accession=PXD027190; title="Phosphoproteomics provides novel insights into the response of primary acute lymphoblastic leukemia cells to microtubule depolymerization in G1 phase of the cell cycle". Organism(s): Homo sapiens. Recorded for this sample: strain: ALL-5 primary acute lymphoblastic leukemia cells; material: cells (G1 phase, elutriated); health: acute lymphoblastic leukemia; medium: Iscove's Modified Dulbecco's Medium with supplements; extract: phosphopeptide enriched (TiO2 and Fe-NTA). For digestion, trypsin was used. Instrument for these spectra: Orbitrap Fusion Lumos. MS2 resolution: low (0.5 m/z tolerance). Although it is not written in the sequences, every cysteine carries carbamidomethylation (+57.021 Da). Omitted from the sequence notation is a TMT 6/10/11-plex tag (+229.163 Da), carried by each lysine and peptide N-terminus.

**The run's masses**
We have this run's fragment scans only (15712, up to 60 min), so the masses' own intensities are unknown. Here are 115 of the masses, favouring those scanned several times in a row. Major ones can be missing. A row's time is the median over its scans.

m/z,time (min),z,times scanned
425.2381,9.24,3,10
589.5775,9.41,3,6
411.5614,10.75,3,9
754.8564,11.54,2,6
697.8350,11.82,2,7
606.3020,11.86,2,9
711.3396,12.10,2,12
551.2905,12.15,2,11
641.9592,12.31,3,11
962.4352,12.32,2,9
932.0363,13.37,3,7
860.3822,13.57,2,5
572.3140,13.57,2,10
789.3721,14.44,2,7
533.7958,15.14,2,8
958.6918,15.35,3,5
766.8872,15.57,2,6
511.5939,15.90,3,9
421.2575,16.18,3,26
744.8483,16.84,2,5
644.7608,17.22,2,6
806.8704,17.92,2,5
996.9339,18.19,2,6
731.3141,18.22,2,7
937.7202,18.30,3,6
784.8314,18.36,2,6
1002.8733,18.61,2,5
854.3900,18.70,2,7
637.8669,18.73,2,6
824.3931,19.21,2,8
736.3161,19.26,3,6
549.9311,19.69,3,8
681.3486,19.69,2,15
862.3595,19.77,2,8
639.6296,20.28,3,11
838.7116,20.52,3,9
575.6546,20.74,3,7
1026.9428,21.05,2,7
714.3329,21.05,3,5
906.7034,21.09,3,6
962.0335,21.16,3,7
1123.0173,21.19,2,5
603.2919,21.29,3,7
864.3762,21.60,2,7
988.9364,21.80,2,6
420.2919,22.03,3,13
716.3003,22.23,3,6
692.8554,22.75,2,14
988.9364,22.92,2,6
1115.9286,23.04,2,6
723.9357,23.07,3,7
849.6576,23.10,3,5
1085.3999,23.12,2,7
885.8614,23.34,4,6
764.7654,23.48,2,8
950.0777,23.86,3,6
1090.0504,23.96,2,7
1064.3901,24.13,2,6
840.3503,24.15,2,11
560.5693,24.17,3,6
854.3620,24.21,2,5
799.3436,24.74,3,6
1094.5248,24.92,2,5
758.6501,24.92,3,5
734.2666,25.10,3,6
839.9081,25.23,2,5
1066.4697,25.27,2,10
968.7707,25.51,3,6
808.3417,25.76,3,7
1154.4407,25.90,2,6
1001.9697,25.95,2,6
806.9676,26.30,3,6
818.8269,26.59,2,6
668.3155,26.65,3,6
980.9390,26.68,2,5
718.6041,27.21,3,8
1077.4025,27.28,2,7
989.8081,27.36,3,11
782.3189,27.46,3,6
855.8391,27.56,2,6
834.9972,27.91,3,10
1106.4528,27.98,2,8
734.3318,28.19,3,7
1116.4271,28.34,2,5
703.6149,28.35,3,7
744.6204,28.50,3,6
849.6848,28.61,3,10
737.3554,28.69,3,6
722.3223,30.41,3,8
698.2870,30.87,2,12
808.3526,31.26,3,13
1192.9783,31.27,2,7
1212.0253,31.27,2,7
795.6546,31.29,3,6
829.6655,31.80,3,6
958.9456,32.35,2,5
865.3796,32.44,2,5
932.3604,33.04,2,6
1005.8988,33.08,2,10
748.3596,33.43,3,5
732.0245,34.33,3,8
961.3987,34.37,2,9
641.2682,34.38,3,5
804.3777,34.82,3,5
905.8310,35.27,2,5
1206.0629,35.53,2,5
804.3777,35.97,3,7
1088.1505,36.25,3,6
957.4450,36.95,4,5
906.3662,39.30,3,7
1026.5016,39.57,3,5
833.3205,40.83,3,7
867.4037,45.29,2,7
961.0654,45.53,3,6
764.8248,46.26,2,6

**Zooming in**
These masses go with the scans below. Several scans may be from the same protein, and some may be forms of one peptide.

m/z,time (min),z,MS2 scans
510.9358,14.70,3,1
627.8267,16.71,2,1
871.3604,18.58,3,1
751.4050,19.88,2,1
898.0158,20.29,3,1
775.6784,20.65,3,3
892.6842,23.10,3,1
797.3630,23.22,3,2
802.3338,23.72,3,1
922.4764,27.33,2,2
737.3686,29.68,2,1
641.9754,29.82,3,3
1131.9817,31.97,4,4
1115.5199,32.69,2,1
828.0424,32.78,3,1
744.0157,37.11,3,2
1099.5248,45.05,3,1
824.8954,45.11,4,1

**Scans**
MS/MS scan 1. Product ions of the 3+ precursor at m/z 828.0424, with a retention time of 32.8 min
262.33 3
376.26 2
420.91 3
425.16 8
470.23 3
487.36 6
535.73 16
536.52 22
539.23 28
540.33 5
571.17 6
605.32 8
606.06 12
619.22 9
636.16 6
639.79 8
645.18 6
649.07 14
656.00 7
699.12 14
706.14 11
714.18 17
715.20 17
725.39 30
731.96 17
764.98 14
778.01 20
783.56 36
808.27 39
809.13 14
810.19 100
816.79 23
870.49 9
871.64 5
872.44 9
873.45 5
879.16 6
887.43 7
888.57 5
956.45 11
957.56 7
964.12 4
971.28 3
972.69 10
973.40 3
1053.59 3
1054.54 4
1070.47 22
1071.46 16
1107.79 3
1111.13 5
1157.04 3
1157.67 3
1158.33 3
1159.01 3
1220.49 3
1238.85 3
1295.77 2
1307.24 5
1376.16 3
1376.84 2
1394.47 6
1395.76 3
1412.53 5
Interpreted peaks:
| m/z | ion |
|---|---|
| 262.33 | y2 +SR |
| 425.16 | y3 +Y |
| 539.23 | y4 +N |
| 725.39 | y5 +W |
| 872.44 | y6 +F |
| 973.40 | y7 +T |
| 535.73 | y8 2+ +P |
| 1157.67 | y9 +S |
| 699.12 | b5 |
| 887.43 | b7 +ST |
| 1054.54 | b8 +S[Phospho] |
| 1412.53 | b12 |
| 972.69 | b16 2+ |
| 1111.13 | b18 2+ +NY |
| 1220.49 | b10-H2O |
| 956.45 | b8-H3PO4 or y7-NH3 |
| 1070.47 | y8 or y19 2+ |
| 540.33 | y4 isotope |
| 873.45 | y6 isotope |
ID: LGSPDSTS[Phospho]PSSSPTFWNYSR (toss-up, 50%); or LGSPDSTSPSSS[Phospho]PTFWNYSR (long shot, 35%); or LGSPDSTSPSS[Phospho]SPTFWNYSR (long shot, 5%); or LGSPDSTSPS[Phospho]SSPTFWNYSR (long shot, 5%)
The doubt is over which residue is modified.
Protein: Transmembrane protein 209 (TMEM209, Q96SK2)

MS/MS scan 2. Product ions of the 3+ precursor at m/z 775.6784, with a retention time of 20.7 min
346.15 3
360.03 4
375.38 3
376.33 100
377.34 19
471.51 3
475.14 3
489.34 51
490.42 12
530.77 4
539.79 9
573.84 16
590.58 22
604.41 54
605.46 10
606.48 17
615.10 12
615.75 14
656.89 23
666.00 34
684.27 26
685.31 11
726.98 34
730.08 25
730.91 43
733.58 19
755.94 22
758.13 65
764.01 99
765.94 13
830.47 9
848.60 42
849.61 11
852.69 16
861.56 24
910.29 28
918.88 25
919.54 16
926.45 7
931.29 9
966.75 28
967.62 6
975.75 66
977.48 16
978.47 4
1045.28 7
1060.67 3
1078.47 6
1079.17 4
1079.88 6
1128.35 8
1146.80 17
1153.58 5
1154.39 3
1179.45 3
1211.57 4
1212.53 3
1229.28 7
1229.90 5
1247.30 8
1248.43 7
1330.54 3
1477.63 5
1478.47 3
Interpreted peaks:
| m/z | ion |
|---|---|
| 376.33 | y1 +K |
| 489.34 | y2 +L |
| 604.41 | y3 +D |
| 733.58 | y4 +E |
| 848.60 | y5 +D |
| 977.48 | y6 +E |
| 1078.47 | y7 +T |
| 539.79 | y7 2+ |
| 1179.45 | y8 +T |
| 590.58 | y8 2+ |
| 684.27 | b4 |
| 931.29 | b6 +SC |
| 1045.28 | b7 +N |
| 573.84 | b8 2+ +T |
| 1247.30 | b9 +T |
| 1477.63 | b11 +TE |
| 861.56 | b13 2+ +DE |
| 918.88 | b14 2+ +D |
| 975.75 | b15 2+ +L |
| 471.51 | y2-H2O |
| 830.47 | y5-H2O |
| 1060.67 | y7-H2O |
| 1330.54 | b10-H2O |
| 666.00 | b10-H2O 2+ |
| 926.45 | b15-H3PO4 2+ |
| 377.34 | y1 isotope |
| 490.42 | y2 isotope |
| 605.46 | y3 isotope |
| 685.31 | b4 isotope |
| 849.61 | y5 isotope |
| 978.47 | y6 isotope |
| 1248.43 | b9 isotope |
| 1478.47 | b11 isotope |
ID: GS[Phospho]TESCNTTTEDEDLK (likely, 70%); or GST[Phospho]ESCNTTTEDEDLK (long shot, 15%); or GSTES[Phospho]CNTTTEDEDLK (long shot, 15%)
The doubt is over which residue is modified.
Protein: Calcium/calmodulin-dependent protein kinase type II subunit gamma (CAMK2G, Q13555)

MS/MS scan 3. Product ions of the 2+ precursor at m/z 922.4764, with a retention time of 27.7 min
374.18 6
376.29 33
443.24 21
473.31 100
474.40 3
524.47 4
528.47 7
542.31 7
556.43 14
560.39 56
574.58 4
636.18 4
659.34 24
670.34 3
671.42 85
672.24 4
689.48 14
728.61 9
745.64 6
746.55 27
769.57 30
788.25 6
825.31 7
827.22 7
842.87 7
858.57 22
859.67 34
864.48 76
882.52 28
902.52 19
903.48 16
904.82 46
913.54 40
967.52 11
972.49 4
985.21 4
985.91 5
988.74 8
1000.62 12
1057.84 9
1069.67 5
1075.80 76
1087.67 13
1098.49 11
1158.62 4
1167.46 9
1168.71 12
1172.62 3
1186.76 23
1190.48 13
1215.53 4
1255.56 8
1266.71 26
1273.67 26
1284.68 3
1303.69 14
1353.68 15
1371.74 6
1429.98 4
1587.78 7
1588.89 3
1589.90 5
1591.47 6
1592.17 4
Interpreted peaks:
| m/z | ion |
|---|---|
| 376.29 | y1 +K |
| 473.31 | y2 +P |
| 560.39 | y3 +S |
| 659.34 | y4 +V |
| 746.55 | y5 +S |
| 859.67 | y6 +L |
| 988.74 | y7 +E |
| 1075.80 | y8 +S |
| 1190.48 | y9 +D |
| 1303.69 | y10 +L |
| 374.18 | b2 +SG |
| 769.57 | b5 +S[Phospho]LD |
| 1098.49 | b8 +SEL |
| 1284.68 | b10 +SV |
| 1371.74 | b11 +S |
| 542.31 | y3-H2O |
| 728.61 | y5-H2O |
| 1172.62 | y9-H2O |
| 1429.98 | y12-H3PO4 |
| 443.24 | b3-H3PO4 |
| 556.43 | b4-H3PO4 |
| 636.18 | b4-H2O |
| 671.42 | b5-H3PO4 |
| 967.52 | b7-H2O |
| 1000.62 | b8-H3PO4 |
| 1087.67 | b9-H3PO4 |
| 1167.46 | b9-H2O |
| 1186.76 | b10-H3PO4 |
| 1266.71 | b10-H2O |
| 1273.67 | b11-H3PO4 |
| 1353.68 | b11-H2O |
| 913.54 | parent-H2O 2+ |
| 474.40 | y2 isotope |
| 672.24 | b5-H3PO4 isotope |
ID: SGS[Phospho]LDSELSVSPK (likely, 65%); or S[Phospho]GSLDSELSVSPK (long shot, 30%)
The doubt is over which residue is modified.
Protein: A-kinase anchor protein 13 (AKAP13, Q12802)

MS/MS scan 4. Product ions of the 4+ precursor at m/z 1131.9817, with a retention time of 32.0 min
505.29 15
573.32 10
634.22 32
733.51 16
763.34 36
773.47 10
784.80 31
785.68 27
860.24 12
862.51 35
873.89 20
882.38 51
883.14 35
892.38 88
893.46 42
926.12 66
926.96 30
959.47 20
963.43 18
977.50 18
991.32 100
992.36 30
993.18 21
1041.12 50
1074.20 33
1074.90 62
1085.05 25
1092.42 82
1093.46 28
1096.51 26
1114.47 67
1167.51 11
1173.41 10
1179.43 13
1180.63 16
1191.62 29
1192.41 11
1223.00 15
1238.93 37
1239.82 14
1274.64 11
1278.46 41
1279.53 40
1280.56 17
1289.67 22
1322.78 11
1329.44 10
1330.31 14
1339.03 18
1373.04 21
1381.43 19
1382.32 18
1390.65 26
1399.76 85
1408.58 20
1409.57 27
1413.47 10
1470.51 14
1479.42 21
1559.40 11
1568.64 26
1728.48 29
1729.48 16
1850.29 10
Interpreted peaks:
| m/z | ion |
|---|---|
| 505.29 | y4 |
| 634.22 | y5 +E |
| 763.34 | y6 +E |
| 892.38 | y7 +E |
| 991.32 | y8 +V |
| 1191.62 | y10 +SI |
| 1278.46 | y11 +S |
| 882.38 | y15 2+ |
| 926.12 | y16 2+ +S |
| 1041.12 | y18 2+ +TE |
| 1238.93 | y22 2+ |
| 1479.42 | y26 2+ |
| 1559.40 | y27 2+ +C |
| 733.51 | b5 |
| 862.51 | b6 +E |
| 963.43 | b7 +T |
| 1092.42 | b8 +E |
| 1179.43 | b9 +S |
| 1408.58 | b11 +TQ |
| 1568.64 | b12 +C |
| 784.80 | b12 2+ |
| 1728.48 | b13 +C |
| 1223.00 | b20 2+ |
| 1173.41 | y10-H2O |
| 1381.43 | b23 2+ or b24-H3PO4 2+ |
| 1390.65 | b11-H2O or y25-NH3 2+ |
| 893.46 | y7 isotope |
| 992.36 | y8 isotope |
| 1093.46 | b8 isotope |
| 1279.53 | y11 isotope |
| 1729.48 | b13 isotope |
ID: LSSSEETESTQCCPGS[Phospho]PVAQTESPCDLSSIVEEENTDR (very likely, 90%); or LSSSEETESTQCCPGSPVAQTES[Phospho]PCDLSSIVEEENTDR (long shot, 5%)
The doubt is over which residue is modified.
Protein: A-kinase anchor protein 13 (AKAP13, Q12802)

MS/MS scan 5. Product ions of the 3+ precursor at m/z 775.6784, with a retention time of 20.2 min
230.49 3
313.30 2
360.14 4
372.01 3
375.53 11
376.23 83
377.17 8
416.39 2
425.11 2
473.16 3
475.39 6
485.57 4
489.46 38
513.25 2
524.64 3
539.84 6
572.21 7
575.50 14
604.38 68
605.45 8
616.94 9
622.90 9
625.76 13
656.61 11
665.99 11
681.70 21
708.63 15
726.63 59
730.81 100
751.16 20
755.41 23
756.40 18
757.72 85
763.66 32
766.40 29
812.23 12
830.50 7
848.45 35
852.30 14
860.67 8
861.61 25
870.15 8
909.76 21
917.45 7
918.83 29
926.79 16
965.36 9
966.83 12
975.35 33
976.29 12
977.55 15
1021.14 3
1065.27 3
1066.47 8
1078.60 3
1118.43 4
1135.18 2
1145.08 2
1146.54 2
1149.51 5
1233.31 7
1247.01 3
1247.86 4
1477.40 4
Interpreted peaks:
| m/z | ion |
|---|---|
| 376.23 | y1 +K |
| 489.46 | y2 +L |
| 848.45 | y5 +DED |
| 977.55 | y6 +E |
| 1078.60 | y7 +T |
| 539.84 | y7 2+ |
| 475.39 | b3 +GST |
| 1146.54 | b8 |
| 918.83 | b14 2+ |
| 975.35 | b15 2+ +L |
| 830.50 | y5-H2O |
| 524.64 | b8-H3PO4 2+ |
| 1149.51 | b9-H3PO4 |
| 575.50 | b9-H3PO4 2+ |
| 625.76 | b10-H3PO4 2+ |
| 665.99 | b10-H2O 2+ |
| 870.15 | b14-H3PO4 2+ |
| 909.76 | b14-H2O 2+ |
| 926.79 | b15-H3PO4 2+ |
| 604.38 | y3 or b4 |
| 812.23 | b13-H3PO4 2+ or y12-H3PO4 2+ |
| 852.30 | b13-H2O 2+ or y12-H2O 2+ |
| 861.61 | y12 2+ or b13 2+ |
| 377.17 | y1 isotope |
ID: GSTES[Phospho]CNTTTEDEDLK (long shot, 30%); or GSTESCNT[Phospho]TTEDEDLK (long shot, 25%); or GS[Phospho]TESCNTTTEDEDLK (long shot, 20%); or GSTESCNTT[Phospho]TEDEDLK (long shot, 15%)
The doubt is over which residue is modified.
Protein: Calcium/calmodulin-dependent protein kinase type II subunit gamma (CAMK2G, Q13555)

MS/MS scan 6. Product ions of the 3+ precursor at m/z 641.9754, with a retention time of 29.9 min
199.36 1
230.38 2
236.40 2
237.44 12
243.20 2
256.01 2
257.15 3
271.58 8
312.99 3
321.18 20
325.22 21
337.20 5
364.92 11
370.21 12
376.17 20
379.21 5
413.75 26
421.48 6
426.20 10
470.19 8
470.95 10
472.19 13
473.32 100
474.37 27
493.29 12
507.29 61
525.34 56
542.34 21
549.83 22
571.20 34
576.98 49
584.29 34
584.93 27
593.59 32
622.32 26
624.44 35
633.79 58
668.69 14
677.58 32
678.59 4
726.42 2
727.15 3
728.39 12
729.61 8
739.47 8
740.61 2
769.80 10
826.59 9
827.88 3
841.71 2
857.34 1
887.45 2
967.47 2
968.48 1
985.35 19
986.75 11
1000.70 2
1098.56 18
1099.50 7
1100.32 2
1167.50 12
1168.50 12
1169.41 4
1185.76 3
Interpreted peaks:
| m/z | ion |
|---|---|
| 376.17 | y1 +K |
| 473.32 | y2 +P |
| 237.44 | y2 2+ |
| 739.47 | y4 +VS[Phospho] |
| 370.21 | y4 2+ |
| 826.59 | y5 +S |
| 413.75 | y5 2+ |
| 470.19 | y6 2+ +L |
| 985.35 | b7 |
| 493.29 | b7 2+ |
| 1098.56 | b8 +L |
| 549.83 | b8 2+ |
| 593.59 | b9 2+ +S |
| 542.34 | y3-H3PO4 |
| 622.32 | y3-H2O |
| 728.39 | y5-H3PO4 |
| 364.92 | y5-H3PO4 2+ |
| 421.48 | y6-H3PO4 2+ |
| 727.15 | y11-H3PO4 2+ |
| 887.45 | b7-H3PO4 |
| 967.47 | b7-H2O |
| 1167.50 | b9-H2O |
| 584.29 | b9-H2O 2+ |
| 633.79 | b10-H2O 2+ |
| 677.58 | b11-H3PO4 2+ |
| 474.37 | y2 isotope |
| 740.61 | y4 isotope |
| 968.48 | b7-H2O isotope |
| 1099.50 | b8 isotope |
ID: SGS[Phospho]LDSELSVS[Phospho]PK (toss-up, 60%); or S[Phospho]GSLDSELSVS[Phospho]PK (long shot, 20%); or SGSLDS[Phospho]ELSVS[Phospho]PK (long shot, 15%)
The doubt is over which residue is modified.
Protein: A-kinase anchor protein 13 (AKAP13, Q12802)

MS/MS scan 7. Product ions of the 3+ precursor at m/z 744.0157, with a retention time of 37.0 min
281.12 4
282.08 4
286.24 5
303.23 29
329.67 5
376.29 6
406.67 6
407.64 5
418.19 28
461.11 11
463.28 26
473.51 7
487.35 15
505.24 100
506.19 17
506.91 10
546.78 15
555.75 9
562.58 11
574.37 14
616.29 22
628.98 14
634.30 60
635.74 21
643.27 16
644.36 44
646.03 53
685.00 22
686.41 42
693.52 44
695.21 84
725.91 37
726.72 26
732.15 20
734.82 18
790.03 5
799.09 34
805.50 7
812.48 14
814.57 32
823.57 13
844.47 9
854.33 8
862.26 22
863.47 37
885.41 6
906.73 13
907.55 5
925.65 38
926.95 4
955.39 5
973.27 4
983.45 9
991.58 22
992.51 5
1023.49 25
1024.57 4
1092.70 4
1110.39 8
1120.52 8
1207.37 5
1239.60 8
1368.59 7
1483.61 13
Interpreted peaks:
| m/z | ion |
|---|---|
| 303.23 | y2 +QR |
| 418.19 | y3 +D |
| 505.24 | y4 +S |
| 634.30 | y5 +E |
| 862.26 | y7 +DL |
| 1120.52 | y9 +EE |
| 1207.37 | y10 +S |
| 644.36 | b4 |
| 1023.49 | b7 +VS[Phospho]L |
| 555.75 | b8 2+ +S |
| 1239.60 | b9 +E |
| 1368.59 | b10 +E |
| 685.00 | b10 2+ |
| 1483.61 | b11 +D |
| 799.09 | b12 2+ +L |
| 863.47 | b13 2+ +E |
| 906.73 | b14 2+ +S |
| 286.24 | y2-NH3 |
| 616.29 | y5-H2O |
| 844.47 | y7-H2O |
| 695.21 | y12-H3PO4 2+ |
| 812.48 | b6-H3PO4 |
| 925.65 | b7-H3PO4 |
| 463.28 | b7-H3PO4 2+ |
| 506.91 | b8-H3PO4 2+ |
| 546.78 | b8-H2O 2+ |
| 635.74 | b10-H3PO4 2+ |
| 693.52 | b11-H3PO4 2+ |
| 790.03 | b12-H2O 2+ |
| 814.57 | b13-H3PO4 2+ |
| 854.33 | b13-H2O 2+ |
| 955.39 | b15-H2O 2+ |
| 487.35 | y8-H2O 2+ or y4-H2O |
| 506.19 | y4 isotope |
| 1024.57 | b7 isotope |
ID: VDSLVS[Phospho]LSEEDLESDQR (likely, 65%); or VDS[Phospho]LVSLSEEDLESDQR (long shot, 35%)
The doubt is over which residue is modified.
Protein: A-kinase anchor protein 13 (AKAP13, Q12802)

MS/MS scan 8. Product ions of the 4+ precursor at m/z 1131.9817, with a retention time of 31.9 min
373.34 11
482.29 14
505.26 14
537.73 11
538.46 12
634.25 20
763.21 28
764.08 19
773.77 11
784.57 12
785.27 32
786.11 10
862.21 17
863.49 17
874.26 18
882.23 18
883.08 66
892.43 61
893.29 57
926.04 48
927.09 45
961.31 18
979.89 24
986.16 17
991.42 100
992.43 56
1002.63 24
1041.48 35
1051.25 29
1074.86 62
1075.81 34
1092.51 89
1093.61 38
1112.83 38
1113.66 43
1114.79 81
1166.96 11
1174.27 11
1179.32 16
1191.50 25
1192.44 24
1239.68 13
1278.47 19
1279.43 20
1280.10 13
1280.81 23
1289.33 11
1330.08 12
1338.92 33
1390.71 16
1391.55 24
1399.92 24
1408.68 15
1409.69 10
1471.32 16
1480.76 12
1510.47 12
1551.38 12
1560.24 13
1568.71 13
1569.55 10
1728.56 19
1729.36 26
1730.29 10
The same precursor as scan 4 and at about the same time. The peaks in common include scan 4's y4, y5, y6, y7, y8, y10, y11 and y16 2+.
Interpreted peaks:
| m/z | ion |
|---|---|
| 505.26 | y4 |
| 634.25 | y5 +E |
| 763.21 | y6 +E |
| 892.43 | y7 +E |
| 991.42 | y8 +V |
| 1191.50 | y10 +SI |
| 1278.47 | y11 +S |
| 1391.55 | y12 +L |
| 926.04 | y16 2+ |
| 862.21 | b6 |
| 1092.51 | b8 +TE |
| 1408.68 | b11 +STQ |
| 1568.71 | b12 +C |
| 1728.56 | b13 +C |
| 874.26 | y7-H2O |
| 1174.27 | b20-H3PO4 2+ |
| 1289.33 | b22-H3PO4 2+ |
| 1510.47 | b25 2+ or y27-H3PO4 2+ |
| 992.43 | y8 isotope |
| 1093.61 | b8 isotope |
| 1192.44 | y10 isotope |
| 1409.69 | b11 isotope |
| 1569.55 | b12 isotope |
ID: LSSSEETESTQCCPGS[Phospho]PVAQTESPCDLSSIVEEENTDR (likely, 65%); or LSSSEETESTQCCPGSPVAQTES[Phospho]PCDLSSIVEEENTDR (long shot, 20%)
The doubt is over which residue is modified.
Protein: A-kinase anchor protein 13 (AKAP13, Q12802)

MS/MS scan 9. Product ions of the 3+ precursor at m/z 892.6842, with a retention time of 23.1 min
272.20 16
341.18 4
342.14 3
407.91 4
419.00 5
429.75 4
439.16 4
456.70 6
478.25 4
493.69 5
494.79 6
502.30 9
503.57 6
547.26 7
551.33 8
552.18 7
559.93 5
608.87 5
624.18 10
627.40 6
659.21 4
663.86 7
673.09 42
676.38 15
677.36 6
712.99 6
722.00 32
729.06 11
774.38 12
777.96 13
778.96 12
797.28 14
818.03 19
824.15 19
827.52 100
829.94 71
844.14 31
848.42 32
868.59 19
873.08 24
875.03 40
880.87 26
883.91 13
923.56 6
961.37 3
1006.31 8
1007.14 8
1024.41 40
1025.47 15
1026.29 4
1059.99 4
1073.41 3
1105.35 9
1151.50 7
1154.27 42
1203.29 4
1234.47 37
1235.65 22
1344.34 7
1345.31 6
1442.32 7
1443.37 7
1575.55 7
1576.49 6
Interpreted peaks:
| m/z | ion |
|---|---|
| 272.20 | y2 +PR |
| 439.16 | y3 +S[Phospho] |
| 774.38 | y6 +PTH |
| 551.33 | y8 2+ +CS[Phospho] |
| 722.00 | y11 2+ +PED |
| 547.26 | b3 +DMA |
| 1024.41 | b7 |
| 1234.47 | b9 +PL |
| 341.18 | y3-H3PO4 |
| 478.25 | y4-H3PO4 |
| 502.30 | y8-H3PO4 2+ |
| 559.93 | y9-H3PO4 2+ |
| 624.18 | y10-H3PO4 2+ |
| 818.03 | y13-H2O 2+ |
| 1154.27 | b18-H3PO4 2+ |
| 673.09 | y10 2+ or y11-H3PO4 2+ |
| 676.38 | b4 or y6-H3PO4 |
| 777.96 | y13-H3PO4 2+ or y19 3+ |
| 868.59 | b13 2+ or y14-H2O 2+ |
| 1025.47 | b7 isotope |
| 1235.65 | b9 isotope |
ID: DMAECSTPLPEDCS[Phospho]PTHS[Phospho]PR (near certain, 98%)
Protein: A-kinase anchor protein 13 (AKAP13, Q12802)

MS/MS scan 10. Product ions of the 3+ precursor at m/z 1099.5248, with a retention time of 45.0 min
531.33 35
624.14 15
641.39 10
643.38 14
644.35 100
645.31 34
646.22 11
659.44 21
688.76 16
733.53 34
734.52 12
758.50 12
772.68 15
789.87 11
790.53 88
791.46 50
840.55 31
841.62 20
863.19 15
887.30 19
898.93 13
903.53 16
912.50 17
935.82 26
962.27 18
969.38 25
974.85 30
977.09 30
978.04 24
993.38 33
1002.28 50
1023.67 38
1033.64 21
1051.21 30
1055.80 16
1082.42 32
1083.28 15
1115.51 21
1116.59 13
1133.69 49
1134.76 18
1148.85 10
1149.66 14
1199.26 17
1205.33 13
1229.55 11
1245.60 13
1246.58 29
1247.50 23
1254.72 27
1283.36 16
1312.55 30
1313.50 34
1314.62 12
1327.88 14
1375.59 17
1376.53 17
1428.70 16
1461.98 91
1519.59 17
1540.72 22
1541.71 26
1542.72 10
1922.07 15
Interpreted peaks:
| m/z | ion |
|---|---|
| 733.53 | y4 |
| 790.53 | y5 +G |
| 903.53 | y6 +L |
| 1133.69 | y8 +DD |
| 1246.58 | y9 +L |
| 624.14 | y9 2+ |
| 935.82 | y14 2+ |
| 993.38 | y15 2+ +D |
| 531.33 | b3 +DGE |
| 644.35 | b4 +L |
| 840.55 | b6 +PV |
| 1540.72 | b12 |
| 1082.42 | b17 2+ |
| 863.19 | b14-H3PO4 2+ |
| 977.09 | b16-H3PO4 2+ |
| 1033.64 | b17-H3PO4 2+ |
| 1148.85 | b19-H3PO4 2+ |
| 1205.33 | b20-H3PO4 2+ |
| 1229.55 | y19 2+ or y20-H3PO4 2+ |
| 645.31 | b4 isotope |
| 734.52 | y4 isotope |
| 791.46 | y5 isotope |
| 841.62 | b6 isotope |
| 1134.76 | y8 isotope |
| 1247.50 | y9 isotope |
| 1541.71 | b12 isotope |
ID: DGELPVEDDIDLS[Phospho]DVELDDLGKDEL (near certain, 99%)
Protein: Protein disulfide-isomerase A6 (PDIA6, Q15084)

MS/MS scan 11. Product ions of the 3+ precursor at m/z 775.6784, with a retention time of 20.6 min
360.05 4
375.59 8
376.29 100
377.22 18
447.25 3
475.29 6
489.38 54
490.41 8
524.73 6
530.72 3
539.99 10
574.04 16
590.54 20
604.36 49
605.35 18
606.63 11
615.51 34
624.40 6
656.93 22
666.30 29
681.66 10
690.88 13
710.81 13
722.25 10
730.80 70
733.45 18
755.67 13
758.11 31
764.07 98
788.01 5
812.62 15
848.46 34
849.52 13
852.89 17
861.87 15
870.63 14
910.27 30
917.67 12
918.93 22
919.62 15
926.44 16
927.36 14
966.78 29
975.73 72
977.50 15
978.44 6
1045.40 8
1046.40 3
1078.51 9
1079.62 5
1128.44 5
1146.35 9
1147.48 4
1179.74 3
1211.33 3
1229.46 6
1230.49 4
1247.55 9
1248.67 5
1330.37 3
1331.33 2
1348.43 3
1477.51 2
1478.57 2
Interpreted peaks:
| m/z | ion |
|---|---|
| 376.29 | y1 +K |
| 489.38 | y2 +L |
| 733.45 | y4 +ED |
| 848.46 | y5 +D |
| 977.50 | y6 +E |
| 1078.51 | y7 +T |
| 539.99 | y7 2+ |
| 1179.74 | y8 +T |
| 590.54 | y8 2+ |
| 475.29 | b3 +GST |
| 1045.40 | b7 |
| 1146.35 | b8 +T |
| 574.04 | b8 2+ |
| 1247.55 | b9 +T |
| 624.40 | b9 2+ |
| 1348.43 | b10 +T |
| 1477.51 | b11 +E |
| 918.93 | b14 2+ +DED |
| 975.73 | b15 2+ +L |
| 1128.44 | b8-H2O |
| 524.73 | b8-H3PO4 2+ |
| 1229.46 | b9-H2O |
| 615.51 | b9-H2O 2+ |
| 788.01 | b12-H2O 2+ |
| 447.25 | a3 |
| 604.36 | y3 or b4 |
| 812.62 | b13-H3PO4 2+ or y12-H3PO4 2+ |
| 377.22 | y1 isotope |
| 490.41 | y2 isotope |
| 849.52 | y5 isotope |
| 978.44 | y6 isotope |
| 1046.40 | b7 isotope |
| 1079.62 | y7 isotope |
| 1147.48 | b8 isotope |
| 1248.67 | b9 isotope |
| 1478.57 | b11 isotope |
ID: GSTES[Phospho]CNTTTEDEDLK (very likely, 85%); or GS[Phospho]TESCNTTTEDEDLK (long shot, 10%)
The doubt is over which residue is modified.
Protein: Calcium/calmodulin-dependent protein kinase type II subunit gamma (CAMK2G, Q13555)

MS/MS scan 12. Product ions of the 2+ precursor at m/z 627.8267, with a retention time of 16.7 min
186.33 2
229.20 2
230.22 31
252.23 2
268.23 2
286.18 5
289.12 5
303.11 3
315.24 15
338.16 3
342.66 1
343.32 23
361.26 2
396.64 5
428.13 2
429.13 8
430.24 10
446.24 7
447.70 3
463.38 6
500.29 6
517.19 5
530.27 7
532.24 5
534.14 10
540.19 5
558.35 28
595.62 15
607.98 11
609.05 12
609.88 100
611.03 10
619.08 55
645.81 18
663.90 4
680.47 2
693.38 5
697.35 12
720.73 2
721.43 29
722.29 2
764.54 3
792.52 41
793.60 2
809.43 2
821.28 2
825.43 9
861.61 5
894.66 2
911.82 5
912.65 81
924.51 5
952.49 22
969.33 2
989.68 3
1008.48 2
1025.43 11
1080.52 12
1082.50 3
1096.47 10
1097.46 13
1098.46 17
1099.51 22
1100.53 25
Interpreted peaks:
| m/z | ion |
|---|---|
| 303.11 | y2 +QR |
| 463.38 | y3 +C |
| 534.14 | y4 +A |
| 697.35 | y5 +Y |
| 825.43 | y6 +Q |
| 912.65 | y7 +S |
| 343.32 | b1 +I |
| 430.24 | b2 +S |
| 558.35 | b3 +Q |
| 721.43 | b4 +Y |
| 792.52 | b5 +A |
| 952.49 | b6 +C |
| 1080.52 | b7 +Q |
| 286.18 | y2-NH3 |
| 446.24 | y3-NH3 |
| 517.19 | y4-NH3 |
| 447.70 | y7-H2O 2+ |
| 315.24 | a1 |
| 530.27 | a3 |
| 693.38 | a4 |
| 764.54 | a5 |
| 924.51 | a6 |
| 619.08 | parent-H2O 2+ |
| 722.29 | b4 isotope |
| 793.60 | b5 isotope |
ID: ISQYACQR (near certain, 99%)
Protein: DNA nucleotidylexotransferase (DNTT, P04053)

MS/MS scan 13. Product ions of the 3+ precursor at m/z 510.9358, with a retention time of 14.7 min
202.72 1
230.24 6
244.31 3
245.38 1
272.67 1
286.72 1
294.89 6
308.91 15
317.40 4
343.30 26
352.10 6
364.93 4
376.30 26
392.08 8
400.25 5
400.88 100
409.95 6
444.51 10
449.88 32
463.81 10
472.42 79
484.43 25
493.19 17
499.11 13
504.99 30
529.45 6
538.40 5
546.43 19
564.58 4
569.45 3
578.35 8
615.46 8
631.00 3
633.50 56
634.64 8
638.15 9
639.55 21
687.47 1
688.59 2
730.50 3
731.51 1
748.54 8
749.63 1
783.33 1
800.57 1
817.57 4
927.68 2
Interpreted peaks:
| m/z | ion |
|---|---|
| 376.30 | y1 +K |
| 546.43 | y3 +GL |
| 633.50 | y4 +S |
| 317.40 | y4 2+ |
| 748.54 | y5 +D |
| 244.31 | b2 2+ +RT |
| 783.33 | b4 +ES[Phospho] |
| 392.08 | b4 2+ |
| 449.88 | b5 2+ +D |
| 493.19 | b6 2+ +S |
| 578.35 | b8 2+ +GL |
| 615.46 | y4-H2O |
| 730.50 | y5-H2O |
| 817.57 | y6-H3PO4 |
| 343.30 | b4-H3PO4 2+ |
| 800.57 | b5-H3PO4 |
| 400.88 | b5-H3PO4 2+ |
| 444.51 | b6-H3PO4 2+ |
| 484.43 | b6-H2O 2+ |
| 569.45 | b8-H2O 2+ |
| 308.91 | b3 2+ or y4-NH3 2+ |
| 472.42 | y2-NH3 or b7-H3PO4 2+ |
| 504.99 | parent-H2O 3+ |
| 634.64 | y4 isotope |
| 731.51 | y5-H2O isotope |
| 749.63 | y5 isotope |
ID: RTES[Phospho]DSGLK (very likely, 95%); or RT[Phospho]ESDSGLK (long shot, 5%)
The doubt is over which residue is modified.
Protein: A-kinase anchor protein 13 (AKAP13, Q12802)

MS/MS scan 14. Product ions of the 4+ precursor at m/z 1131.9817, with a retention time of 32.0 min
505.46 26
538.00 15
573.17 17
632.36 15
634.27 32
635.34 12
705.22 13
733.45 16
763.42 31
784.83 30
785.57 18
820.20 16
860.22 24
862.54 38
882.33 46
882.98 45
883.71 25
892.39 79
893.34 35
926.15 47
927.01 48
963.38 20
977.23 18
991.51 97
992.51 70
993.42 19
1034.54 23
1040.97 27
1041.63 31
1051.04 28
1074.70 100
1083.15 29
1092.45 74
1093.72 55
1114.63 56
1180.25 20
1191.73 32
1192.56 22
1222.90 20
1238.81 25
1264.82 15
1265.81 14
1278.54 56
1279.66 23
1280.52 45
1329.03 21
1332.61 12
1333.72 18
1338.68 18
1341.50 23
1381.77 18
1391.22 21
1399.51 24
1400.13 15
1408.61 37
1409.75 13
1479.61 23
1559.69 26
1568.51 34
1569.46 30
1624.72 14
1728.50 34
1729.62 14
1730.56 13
The same precursor as scan 4 and at about the same time. Shared peaks include scan 4's y8, y10, y11, y15 2+, y16 2+, y18 2+, y22 2+ and y26 2+.
Interpreted peaks:
| m/z | ion |
|---|---|
| 505.46 | y4 |
| 634.27 | y5 +E |
| 763.42 | y6 +E |
| 892.39 | y7 +E |
| 991.51 | y8 +V |
| 1191.73 | y10 +SI |
| 1278.54 | y11 +S |
| 882.33 | y15 2+ |
| 926.15 | y16 2+ +S |
| 1040.97 | y18 2+ +TE |
| 1238.81 | y22 2+ |
| 1399.51 | y25 2+ +PGS[Phospho] |
| 1479.61 | y26 2+ +C |
| 733.45 | b5 |
| 862.54 | b6 +E |
| 963.38 | b7 +T |
| 1092.45 | b8 +E |
| 1280.52 | b10 +ST |
| 1408.61 | b11 +Q |
| 1568.51 | b12 +C |
| 1728.50 | b13 +C |
| 1222.90 | b20 2+ |
| 1381.77 | b23 2+ +TES |
| 1341.50 | y24-H2O 2+ |
| 1329.03 | b22-H2O 2+ |
| 1332.61 | b23-H3PO4 2+ |
| 635.34 | y5 isotope |
| 893.34 | y7 isotope |
| 992.51 | y8 isotope |
| 1192.56 | y10 isotope |
| 1279.66 | y11 isotope |
| 1409.75 | b11 isotope |
| 1569.46 | b12 isotope |
| 1729.62 | b13 isotope |
ID: LSSSEETESTQCCPGS[Phospho]PVAQTESPCDLSSIVEEENTDR (very likely, 90%); or LSSSEETESTQCCPGSPVAQTES[Phospho]PCDLSSIVEEENTDR (long shot, 5%)
The doubt is over which residue is modified.
Protein: A-kinase anchor protein 13 (AKAP13, Q12802)

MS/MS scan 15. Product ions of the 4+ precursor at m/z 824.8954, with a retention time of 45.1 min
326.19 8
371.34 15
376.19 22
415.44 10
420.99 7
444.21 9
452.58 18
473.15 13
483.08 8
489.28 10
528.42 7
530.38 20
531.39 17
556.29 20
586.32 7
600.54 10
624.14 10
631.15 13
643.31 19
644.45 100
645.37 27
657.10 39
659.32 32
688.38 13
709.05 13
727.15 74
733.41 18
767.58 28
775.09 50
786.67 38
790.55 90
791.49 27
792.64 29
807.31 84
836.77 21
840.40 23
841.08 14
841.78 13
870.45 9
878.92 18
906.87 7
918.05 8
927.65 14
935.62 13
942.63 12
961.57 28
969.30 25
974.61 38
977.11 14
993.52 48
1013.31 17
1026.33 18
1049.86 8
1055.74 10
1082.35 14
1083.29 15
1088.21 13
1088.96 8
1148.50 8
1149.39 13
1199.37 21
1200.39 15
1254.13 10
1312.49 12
Same neutral mass as scan 10, in a different charge state and at about the same time. Shared peaks include scan 10's b4, b6, b17 2+, y4, y5 and y14 2+.
Interpreted peaks:
| m/z | ion |
|---|---|
| 376.19 | y3 +DEL |
| 733.41 | y4 +K |
| 790.55 | y5 +G |
| 688.38 | y10 2+ |
| 878.92 | y13 2+ +S[Phospho]DV |
| 935.62 | y14 2+ +L |
| 1049.86 | y16 2+ +ID |
| 644.45 | b4 |
| 840.40 | b6 +PV |
| 420.99 | b6 2+ |
| 969.30 | b7 +E |
| 1199.37 | b9 +DD |
| 1312.49 | b10 +I |
| 657.10 | b10 2+ |
| 961.57 | b15 2+ |
| 1026.33 | b16 2+ +E |
| 1082.35 | b17 2+ +L |
| 1254.13 | b20 2+ +DDL |
| 977.11 | b16-H3PO4 2+ |
| 1148.50 | b19-H3PO4 2+ |
| 645.37 | b4 isotope |
| 791.49 | y5 isotope |
| 1200.39 | b9 isotope |
ID: DGELPVEDDIDLS[Phospho]DVELDDLGKDEL (near certain, 99%)
Protein: Protein disulfide-isomerase A6 (PDIA6, Q15084)

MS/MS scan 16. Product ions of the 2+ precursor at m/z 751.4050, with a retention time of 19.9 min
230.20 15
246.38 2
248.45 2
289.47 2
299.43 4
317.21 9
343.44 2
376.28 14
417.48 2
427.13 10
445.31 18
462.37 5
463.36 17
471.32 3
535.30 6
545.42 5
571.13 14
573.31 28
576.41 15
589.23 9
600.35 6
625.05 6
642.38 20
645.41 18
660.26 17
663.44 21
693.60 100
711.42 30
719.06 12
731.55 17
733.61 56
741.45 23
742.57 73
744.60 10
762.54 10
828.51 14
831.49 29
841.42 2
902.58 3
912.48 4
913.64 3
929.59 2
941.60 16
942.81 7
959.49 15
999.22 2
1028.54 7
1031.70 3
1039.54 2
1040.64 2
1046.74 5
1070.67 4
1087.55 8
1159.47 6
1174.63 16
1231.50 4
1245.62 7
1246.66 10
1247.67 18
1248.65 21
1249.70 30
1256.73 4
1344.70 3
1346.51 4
Interpreted peaks:
| m/z | ion |
|---|---|
| 376.28 | y1 +K |
| 463.36 | y2 +S |
| 576.41 | y3 +L |
| 663.44 | y4 +S |
| 762.54 | y5 +V |
| 929.59 | y6 +S[Phospho] |
| 317.21 | b1 +S |
| 445.31 | b2 +Q |
| 573.31 | b3 +Q |
| 645.41 | y4-H2O |
| 831.49 | y6-H3PO4 |
| 912.48 | y6-NH3 |
| 959.49 | y7-H3PO4 |
| 1087.55 | y8-H3PO4 |
| 427.13 | b2-H2O |
| 642.38 | b4-H3PO4 |
| 741.45 | b5-H3PO4 |
| 828.51 | b6-H3PO4 |
| 941.60 | b7-H3PO4 |
| 1028.54 | b8-H3PO4 |
| 545.42 | a3 |
| 742.57 | parent-H2O 2+ |
ID: SQQS[Phospho]VSLSK (likely, 65%); or SQQSVS[Phospho]LSK (long shot, 35%)
The doubt is over which residue is modified.
Protein: A-kinase anchor protein 13 (AKAP13, Q12802)

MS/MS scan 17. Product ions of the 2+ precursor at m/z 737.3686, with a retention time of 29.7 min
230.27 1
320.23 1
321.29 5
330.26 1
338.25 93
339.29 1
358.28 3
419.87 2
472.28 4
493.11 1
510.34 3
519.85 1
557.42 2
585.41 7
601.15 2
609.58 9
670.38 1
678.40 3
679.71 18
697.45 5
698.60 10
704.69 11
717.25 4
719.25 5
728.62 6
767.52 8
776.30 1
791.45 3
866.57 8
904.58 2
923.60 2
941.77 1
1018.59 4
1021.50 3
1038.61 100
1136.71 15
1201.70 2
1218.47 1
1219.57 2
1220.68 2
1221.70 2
Interpreted peaks:
| m/z | ion |
|---|---|
| 338.25 | y2 +YR |
| 510.34 | y4 +GD |
| 609.58 | y5 +V |
| 358.28 | b1 +Q |
| 472.28 | b2 +N |
| 585.41 | b3 +L |
| 698.60 | b4 +L |
| 1021.50 | b7 +S[Phospho]VG |
| 1136.71 | b8 +D |
| 321.29 | y2-NH3 |
| 678.40 | y6-H3PO4 |
| 791.45 | y7-H3PO4 |
| 904.58 | y8-H3PO4 |
| 1018.59 | y9-H3PO4 |
| 767.52 | b5-H3PO4 |
| 866.57 | b6-H3PO4 |
| 923.60 | b7-H3PO4 |
| 1038.61 | b8-H3PO4 |
| 1201.70 | b9-H3PO4 |
| 557.42 | a3 |
| 728.62 | parent-H2O 2+ |
ID: QNLLS[Phospho]VGDYR (near certain, 99%)
Protein: SWI/SNF-related matrix-associated actin-dependent regulator of chromatin subfamily A member 5 (SMARCA5, O60264)

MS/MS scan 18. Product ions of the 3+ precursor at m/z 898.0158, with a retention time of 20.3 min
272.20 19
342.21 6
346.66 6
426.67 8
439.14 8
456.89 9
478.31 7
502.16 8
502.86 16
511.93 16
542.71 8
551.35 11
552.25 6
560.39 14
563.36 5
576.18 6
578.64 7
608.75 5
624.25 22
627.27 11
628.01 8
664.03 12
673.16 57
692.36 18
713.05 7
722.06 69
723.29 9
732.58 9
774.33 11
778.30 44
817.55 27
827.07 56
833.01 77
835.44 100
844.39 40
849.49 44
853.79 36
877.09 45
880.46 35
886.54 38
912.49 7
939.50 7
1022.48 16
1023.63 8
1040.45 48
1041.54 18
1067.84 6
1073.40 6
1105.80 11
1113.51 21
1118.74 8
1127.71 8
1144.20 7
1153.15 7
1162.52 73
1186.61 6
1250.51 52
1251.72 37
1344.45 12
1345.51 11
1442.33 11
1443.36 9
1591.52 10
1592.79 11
Against scan 9, the neutral mass is about 15.99 Da heavier. Recurring here: scan 9's y2, y3, y6, y8 2+ and y11 2+. Moved by the same mass: scan 9's b3 to 563.36, b7 to 1040.45, b9 to 1250.51.
Interpreted peaks:
| m/z | ion |
|---|---|
| 272.20 | y2 +PR |
| 439.14 | y3 +S[Phospho] |
| 576.18 | y4 +H |
| 774.33 | y6 +PT |
| 551.35 | y8 2+ +CS[Phospho] |
| 673.16 | y10 2+ +ED |
| 1442.33 | y11 +P |
| 722.06 | y11 2+ |
| 778.30 | y12 2+ +L |
| 827.07 | y13 2+ +P |
| 563.36 | b3 +DM[Oxidation]A |
| 692.36 | b4 +E |
| 346.66 | b4 2+ |
| 426.67 | b5 2+ +C |
| 939.50 | b6 +S |
| 1040.45 | b7 +T |
| 1250.51 | b9 +PL |
| 1591.52 | b12 +PED |
| 1127.71 | b17 2+ |
| 478.31 | y4-H3PO4 |
| 502.16 | y8-H3PO4 2+ |
| 624.25 | y10-H3PO4 2+ |
| 1344.45 | y11-H3PO4 |
| 1022.48 | b7-H2O |
| 1118.74 | b17-H2O 2+ |
| 1023.63 | b7-H2O isotope |
| 1041.54 | b7 isotope |
| 1443.36 | y11 isotope |
ID: DM[Oxidation]AECSTPLPEDCS[Phospho]PTHS[Phospho]PR (very likely, 90%); or DM[Oxidation]AECSTPLPEDCSPT[Phospho]HS[Phospho]PR (long shot, 5%)
The doubt is over which residue is modified.
Protein: A-kinase anchor protein 13 (AKAP13, Q12802)

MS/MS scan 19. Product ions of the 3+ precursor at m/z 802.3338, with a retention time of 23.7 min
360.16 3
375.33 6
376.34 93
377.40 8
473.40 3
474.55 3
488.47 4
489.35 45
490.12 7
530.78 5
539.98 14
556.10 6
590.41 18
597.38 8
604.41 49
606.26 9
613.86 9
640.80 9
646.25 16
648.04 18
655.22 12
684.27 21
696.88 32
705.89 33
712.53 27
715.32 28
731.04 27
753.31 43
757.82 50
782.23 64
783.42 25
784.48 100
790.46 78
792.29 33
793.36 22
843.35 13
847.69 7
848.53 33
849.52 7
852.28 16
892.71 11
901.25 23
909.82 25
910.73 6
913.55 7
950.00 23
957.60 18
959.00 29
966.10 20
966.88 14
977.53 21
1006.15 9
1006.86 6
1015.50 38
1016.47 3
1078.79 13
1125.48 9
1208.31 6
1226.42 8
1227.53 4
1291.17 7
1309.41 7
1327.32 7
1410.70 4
Against scan 11, this peptide measures about 79.97 Da heavier. Shared peaks include that scan's y1, y2, y5, y6, y7 2+ and y8 2+. Shifted by that mass, divided by the ion's charge: scan 11's b7 to 1125.48, b8 to 1226.42, b8 2+ to 613.86, b14 2+ to 959.00, b15 2+ to 1015.50.
Interpreted peaks:
| m/z | ion |
|---|---|
| 376.34 | y1 +K |
| 489.35 | y2 +L |
| 604.41 | y3 +D |
| 848.53 | y5 +DE |
| 977.53 | y6 +E |
| 539.98 | y7 2+ +T |
| 590.41 | y8 2+ +T |
| 640.80 | y9 2+ +T |
| 684.27 | b4 |
| 1125.48 | b7 +S[Phospho]CN |
| 1226.42 | b8 +T |
| 613.86 | b8 2+ |
| 901.25 | b13 2+ |
| 959.00 | b14 2+ +D |
| 1015.50 | b15 2+ +L |
| 753.31 | b5-H3PO4 |
| 1309.41 | b9-H2O |
| 655.22 | b9-H2O 2+ |
| 705.89 | b10-H2O 2+ |
| 909.82 | b14-H3PO4 2+ |
| 950.00 | b14-H2O 2+ |
| 852.28 | b13-H3PO4 2+ or y12-H2O 2+ |
| 377.40 | y1 isotope |
| 849.52 | y5 isotope |
| 1227.53 | b8 isotope |
ID: GS[Phospho]TES[Phospho]CNTTTEDEDLK (likely, 65%); or GST[Phospho]ES[Phospho]CNTTTEDEDLK (long shot, 25%); or GS[Phospho]T[Phospho]ESCNTTTEDEDLK (long shot, 5%)
The doubt is over which residue is modified.
Protein: Calcium/calmodulin-dependent protein kinase type II subunit gamma (CAMK2G, Q13555)

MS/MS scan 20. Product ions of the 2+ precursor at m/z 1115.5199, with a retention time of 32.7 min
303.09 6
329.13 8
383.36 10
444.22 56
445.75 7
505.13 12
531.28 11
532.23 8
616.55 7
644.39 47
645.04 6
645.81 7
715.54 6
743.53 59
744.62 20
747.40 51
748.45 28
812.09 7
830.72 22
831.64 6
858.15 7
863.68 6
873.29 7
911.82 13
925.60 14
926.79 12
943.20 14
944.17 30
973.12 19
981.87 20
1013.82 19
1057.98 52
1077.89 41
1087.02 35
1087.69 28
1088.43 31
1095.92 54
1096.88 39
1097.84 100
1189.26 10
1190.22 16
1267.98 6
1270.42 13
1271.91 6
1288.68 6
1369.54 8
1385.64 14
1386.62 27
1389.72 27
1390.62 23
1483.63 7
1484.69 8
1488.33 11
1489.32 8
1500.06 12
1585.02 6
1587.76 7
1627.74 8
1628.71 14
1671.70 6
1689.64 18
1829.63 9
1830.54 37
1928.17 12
Interpreted peaks:
| m/z | ion |
|---|---|
| 303.09 | y2 +QR |
| 505.13 | y4 +SD |
| 747.40 | y6 +LE |
| 329.13 | b1 +V |
| 444.22 | b2 +D |
| 531.28 | b3 +S |
| 644.39 | b4 +L |
| 743.53 | b5 +V |
| 1483.63 | b11 |
| 1270.42 | y10-NH3 |
| 1389.72 | y12-H3PO4 |
| 925.60 | b7-H2O |
| 1385.64 | b11-H3PO4 |
| 1627.74 | b13-H3PO4 |
| 616.55 | a4 |
| 715.54 | a5 |
| 744.62 | b5 isotope |
| 748.45 | y6 isotope |
| 1390.62 | y12-H3PO4 isotope |
ID: VDSLVSLS[Phospho]EEDLESDQR (near certain, 98%)
Protein: A-kinase anchor protein 13 (AKAP13, Q12802)

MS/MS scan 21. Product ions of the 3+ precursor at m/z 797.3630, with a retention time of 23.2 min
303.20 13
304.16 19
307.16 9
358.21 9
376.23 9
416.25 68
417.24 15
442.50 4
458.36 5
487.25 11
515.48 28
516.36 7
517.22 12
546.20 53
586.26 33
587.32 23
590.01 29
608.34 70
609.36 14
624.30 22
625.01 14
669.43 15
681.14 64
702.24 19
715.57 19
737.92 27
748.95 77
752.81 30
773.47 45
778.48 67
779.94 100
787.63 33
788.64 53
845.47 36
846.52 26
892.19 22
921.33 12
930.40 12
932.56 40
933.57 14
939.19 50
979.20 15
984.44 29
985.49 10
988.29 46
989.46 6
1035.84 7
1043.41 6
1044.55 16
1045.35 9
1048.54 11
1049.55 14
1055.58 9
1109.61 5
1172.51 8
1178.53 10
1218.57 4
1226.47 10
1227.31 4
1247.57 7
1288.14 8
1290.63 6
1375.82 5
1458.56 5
Interpreted peaks:
| m/z | ion |
|---|---|
| 303.20 | y2 +QR |
| 416.25 | y3 +L |
| 515.48 | y4 +V |
| 586.26 | y5 +A |
| 845.47 | y8 +SGD |
| 932.56 | y9 +S |
| 892.19 | y16 2+ |
| 608.34 | b4 |
| 921.33 | b7 +PTD |
| 1049.55 | b8 +Q |
| 1178.53 | b9 +E |
| 590.01 | b9 2+ |
| 1458.56 | b11 +S[Phospho]L |
| 773.47 | b12 2+ +S |
| 988.29 | b17 2+ |
| 1044.55 | b18 2+ +L |
| 1247.57 | b10-H3PO4 |
| 624.30 | b10-H3PO4 2+ |
| 681.14 | b11-H3PO4 2+ |
| 939.19 | b17-H3PO4 2+ |
| 979.20 | b17-H2O 2+ |
| 376.23 | a2 |
| 417.24 | y3 isotope |
| 516.36 | y4 isotope |
| 609.36 | b4 isotope |
| 933.57 | y9 isotope |
ID: SSGM[Oxidation]PTDQES[Phospho]LSSGDAVLQR (very likely, 95%)
Protein: A-kinase anchor protein 13 (AKAP13, Q12802)

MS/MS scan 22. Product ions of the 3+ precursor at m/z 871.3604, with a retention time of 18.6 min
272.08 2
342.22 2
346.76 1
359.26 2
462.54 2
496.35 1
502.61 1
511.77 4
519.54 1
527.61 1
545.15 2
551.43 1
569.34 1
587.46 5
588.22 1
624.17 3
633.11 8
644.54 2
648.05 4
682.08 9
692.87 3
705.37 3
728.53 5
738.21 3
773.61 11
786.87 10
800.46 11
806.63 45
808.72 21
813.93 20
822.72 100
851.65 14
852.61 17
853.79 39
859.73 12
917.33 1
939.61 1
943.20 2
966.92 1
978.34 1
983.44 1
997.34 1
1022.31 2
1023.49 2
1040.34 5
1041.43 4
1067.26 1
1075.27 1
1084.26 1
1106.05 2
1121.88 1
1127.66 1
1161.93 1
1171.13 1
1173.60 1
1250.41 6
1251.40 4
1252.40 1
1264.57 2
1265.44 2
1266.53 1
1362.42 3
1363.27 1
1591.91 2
Relative to scan 18, the neutral mass is about 79.97 Da lighter. The peaks in common include that scan's b7, b9 and y2. Shifted by that mass, divided by the ion's charge: that scan's y11 to 1362.42, y11 2+ to 682.08, y13 2+ to 786.87.
Interpreted peaks:
| m/z | ion |
|---|---|
| 272.08 | y2 +PR |
| 1362.42 | y11 |
| 682.08 | y11 2+ |
| 786.87 | y13 2+ +PL |
| 1040.34 | b7 |
| 1250.41 | b9 +PL |
| 624.17 | y10-H2O 2+ |
| 1264.57 | y11-H3PO4 |
| 1022.31 | b7-H2O |
| 1023.49 | b7-H2O isotope |
| 1041.43 | b7 isotope |
| 1251.40 | b9 isotope |
| 1363.27 | y11 isotope |
ID: DM[Oxidation]AECSTPLPEDCS[Phospho]PTHSPR (very likely, 95%)
Protein: A-kinase anchor protein 13 (AKAP13, Q12802)

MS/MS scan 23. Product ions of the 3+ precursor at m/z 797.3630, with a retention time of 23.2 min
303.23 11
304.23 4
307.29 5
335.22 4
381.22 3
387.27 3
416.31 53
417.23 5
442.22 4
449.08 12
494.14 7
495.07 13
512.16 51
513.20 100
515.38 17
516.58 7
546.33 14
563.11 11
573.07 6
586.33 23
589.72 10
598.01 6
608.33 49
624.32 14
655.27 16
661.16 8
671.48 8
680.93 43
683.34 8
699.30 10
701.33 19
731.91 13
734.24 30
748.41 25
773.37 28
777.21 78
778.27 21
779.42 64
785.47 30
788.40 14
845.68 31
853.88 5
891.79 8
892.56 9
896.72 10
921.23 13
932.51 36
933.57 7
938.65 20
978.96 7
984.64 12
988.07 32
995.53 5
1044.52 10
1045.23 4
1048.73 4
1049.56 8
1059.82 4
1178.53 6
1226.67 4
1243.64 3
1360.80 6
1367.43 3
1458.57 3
Same precursor as scan 21 and at about the same time. The peaks in common include scan 21's b17 2+, b18 2+, y2, y3, y4, y5, y9 and y16 2+.
Interpreted peaks:
| m/z | ion |
|---|---|
| 303.23 | y2 +QR |
| 416.31 | y3 +L |
| 515.38 | y4 +V |
| 586.33 | y5 +A |
| 701.33 | y6 +D |
| 932.51 | y9 +SSG |
| 671.48 | y12 2+ +ES[Phospho]L |
| 891.79 | y16 2+ |
| 608.33 | b4 |
| 1049.56 | b8 |
| 1178.53 | b9 +E |
| 1458.57 | b11 +S[Phospho]L |
| 773.37 | b12 2+ +S |
| 845.68 | b14 2+ +SG |
| 938.65 | b16 2+ +DA |
| 988.07 | b17 2+ +V |
| 1044.52 | b18 2+ +L |
| 683.34 | y6-H2O |
| 1243.64 | y12-H3PO4 |
| 788.40 | b6-H2O |
| 624.32 | b10-H3PO4 2+ |
| 1360.80 | b11-H3PO4 |
| 680.93 | b11-H3PO4 2+ |
| 853.88 | b15-H3PO4 2+ |
| 978.96 | b17-H2O 2+ |
| 995.53 | b18-H3PO4 2+ |
| 1059.82 | b19-H3PO4 2+ |
| 417.23 | y3 isotope |
| 933.57 | y9 isotope |
ID: SSGM[Oxidation]PTDQES[Phospho]LSSGDAVLQR (near certain, 98%)
Protein: A-kinase anchor protein 13 (AKAP13, Q12802)

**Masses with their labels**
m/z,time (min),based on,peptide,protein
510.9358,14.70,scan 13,RTES[Phospho]DSGLK (site uncertain),AKAP13
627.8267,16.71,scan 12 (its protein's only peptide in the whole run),ISQYACQR,DNTT (rests on one peptide)
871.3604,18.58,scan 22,DM[Oxidation]AECSTPLPEDCS[Phospho]PTHSPR,AKAP13
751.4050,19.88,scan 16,SQQS[Phospho]VSLSK (site uncertain),AKAP13
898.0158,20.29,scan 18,DM[Oxidation]AECSTPLPEDCS[Phospho]PTHS[Phospho]PR (site uncertain),AKAP13
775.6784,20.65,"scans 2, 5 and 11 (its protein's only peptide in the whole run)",GSTES[Phospho]CNTTTEDEDLK (site uncertain),CAMK2G (rests on one peptide)
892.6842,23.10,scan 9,DMAECSTPLPEDCS[Phospho]PTHS[Phospho]PR,AKAP13
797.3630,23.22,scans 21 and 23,SSGM[Oxidation]PTDQES[Phospho]LSSGDAVLQR,AKAP13
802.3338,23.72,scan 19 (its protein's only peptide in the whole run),GS[Phospho]TES[Phospho]CNTTTEDEDLK (site uncertain),CAMK2G (rests on one peptide)
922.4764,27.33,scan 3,SGS[Phospho]LDSELSVSPK (site uncertain),AKAP13
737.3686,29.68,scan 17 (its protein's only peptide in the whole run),QNLLS[Phospho]VGDYR,SMARCA5 (rests on one peptide)
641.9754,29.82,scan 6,SGS[Phospho]LDSELSVS[Phospho]PK (site uncertain),AKAP13
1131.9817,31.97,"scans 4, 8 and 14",LSSSEETESTQCCPGS[Phospho]PVAQTESPCDLSSIVEEENTDR (site uncertain),AKAP13
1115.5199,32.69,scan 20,VDSLVSLS[Phospho]EEDLESDQR,AKAP13
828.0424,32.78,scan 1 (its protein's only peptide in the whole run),LGSPDSTS[Phospho]PSSSPTFWNYSR (site uncertain),TMEM209 (rests on one peptide)
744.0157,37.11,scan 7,VDSLVS[Phospho]LSEEDLESDQR (site uncertain),AKAP13
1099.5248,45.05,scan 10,DGELPVEDDIDLS[Phospho]DVELDDLGKDEL,PDIA6
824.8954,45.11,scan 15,DGELPVEDDIDLS[Phospho]DVELDDLGKDEL,PDIA6

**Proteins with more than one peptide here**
- Scans 3, 4, 6, 7, 8, 9, 13, 14, 16, 18, 20, 21, 22 and 23: 7 peptides of A-kinase anchor protein 13 (AKAP13, Q12802). These scans cover residues 330-367, 429-448, 1640-1656, 1895-1903, 2385-2404, 2495-2503 and 2718-2730 of its 2813 residues.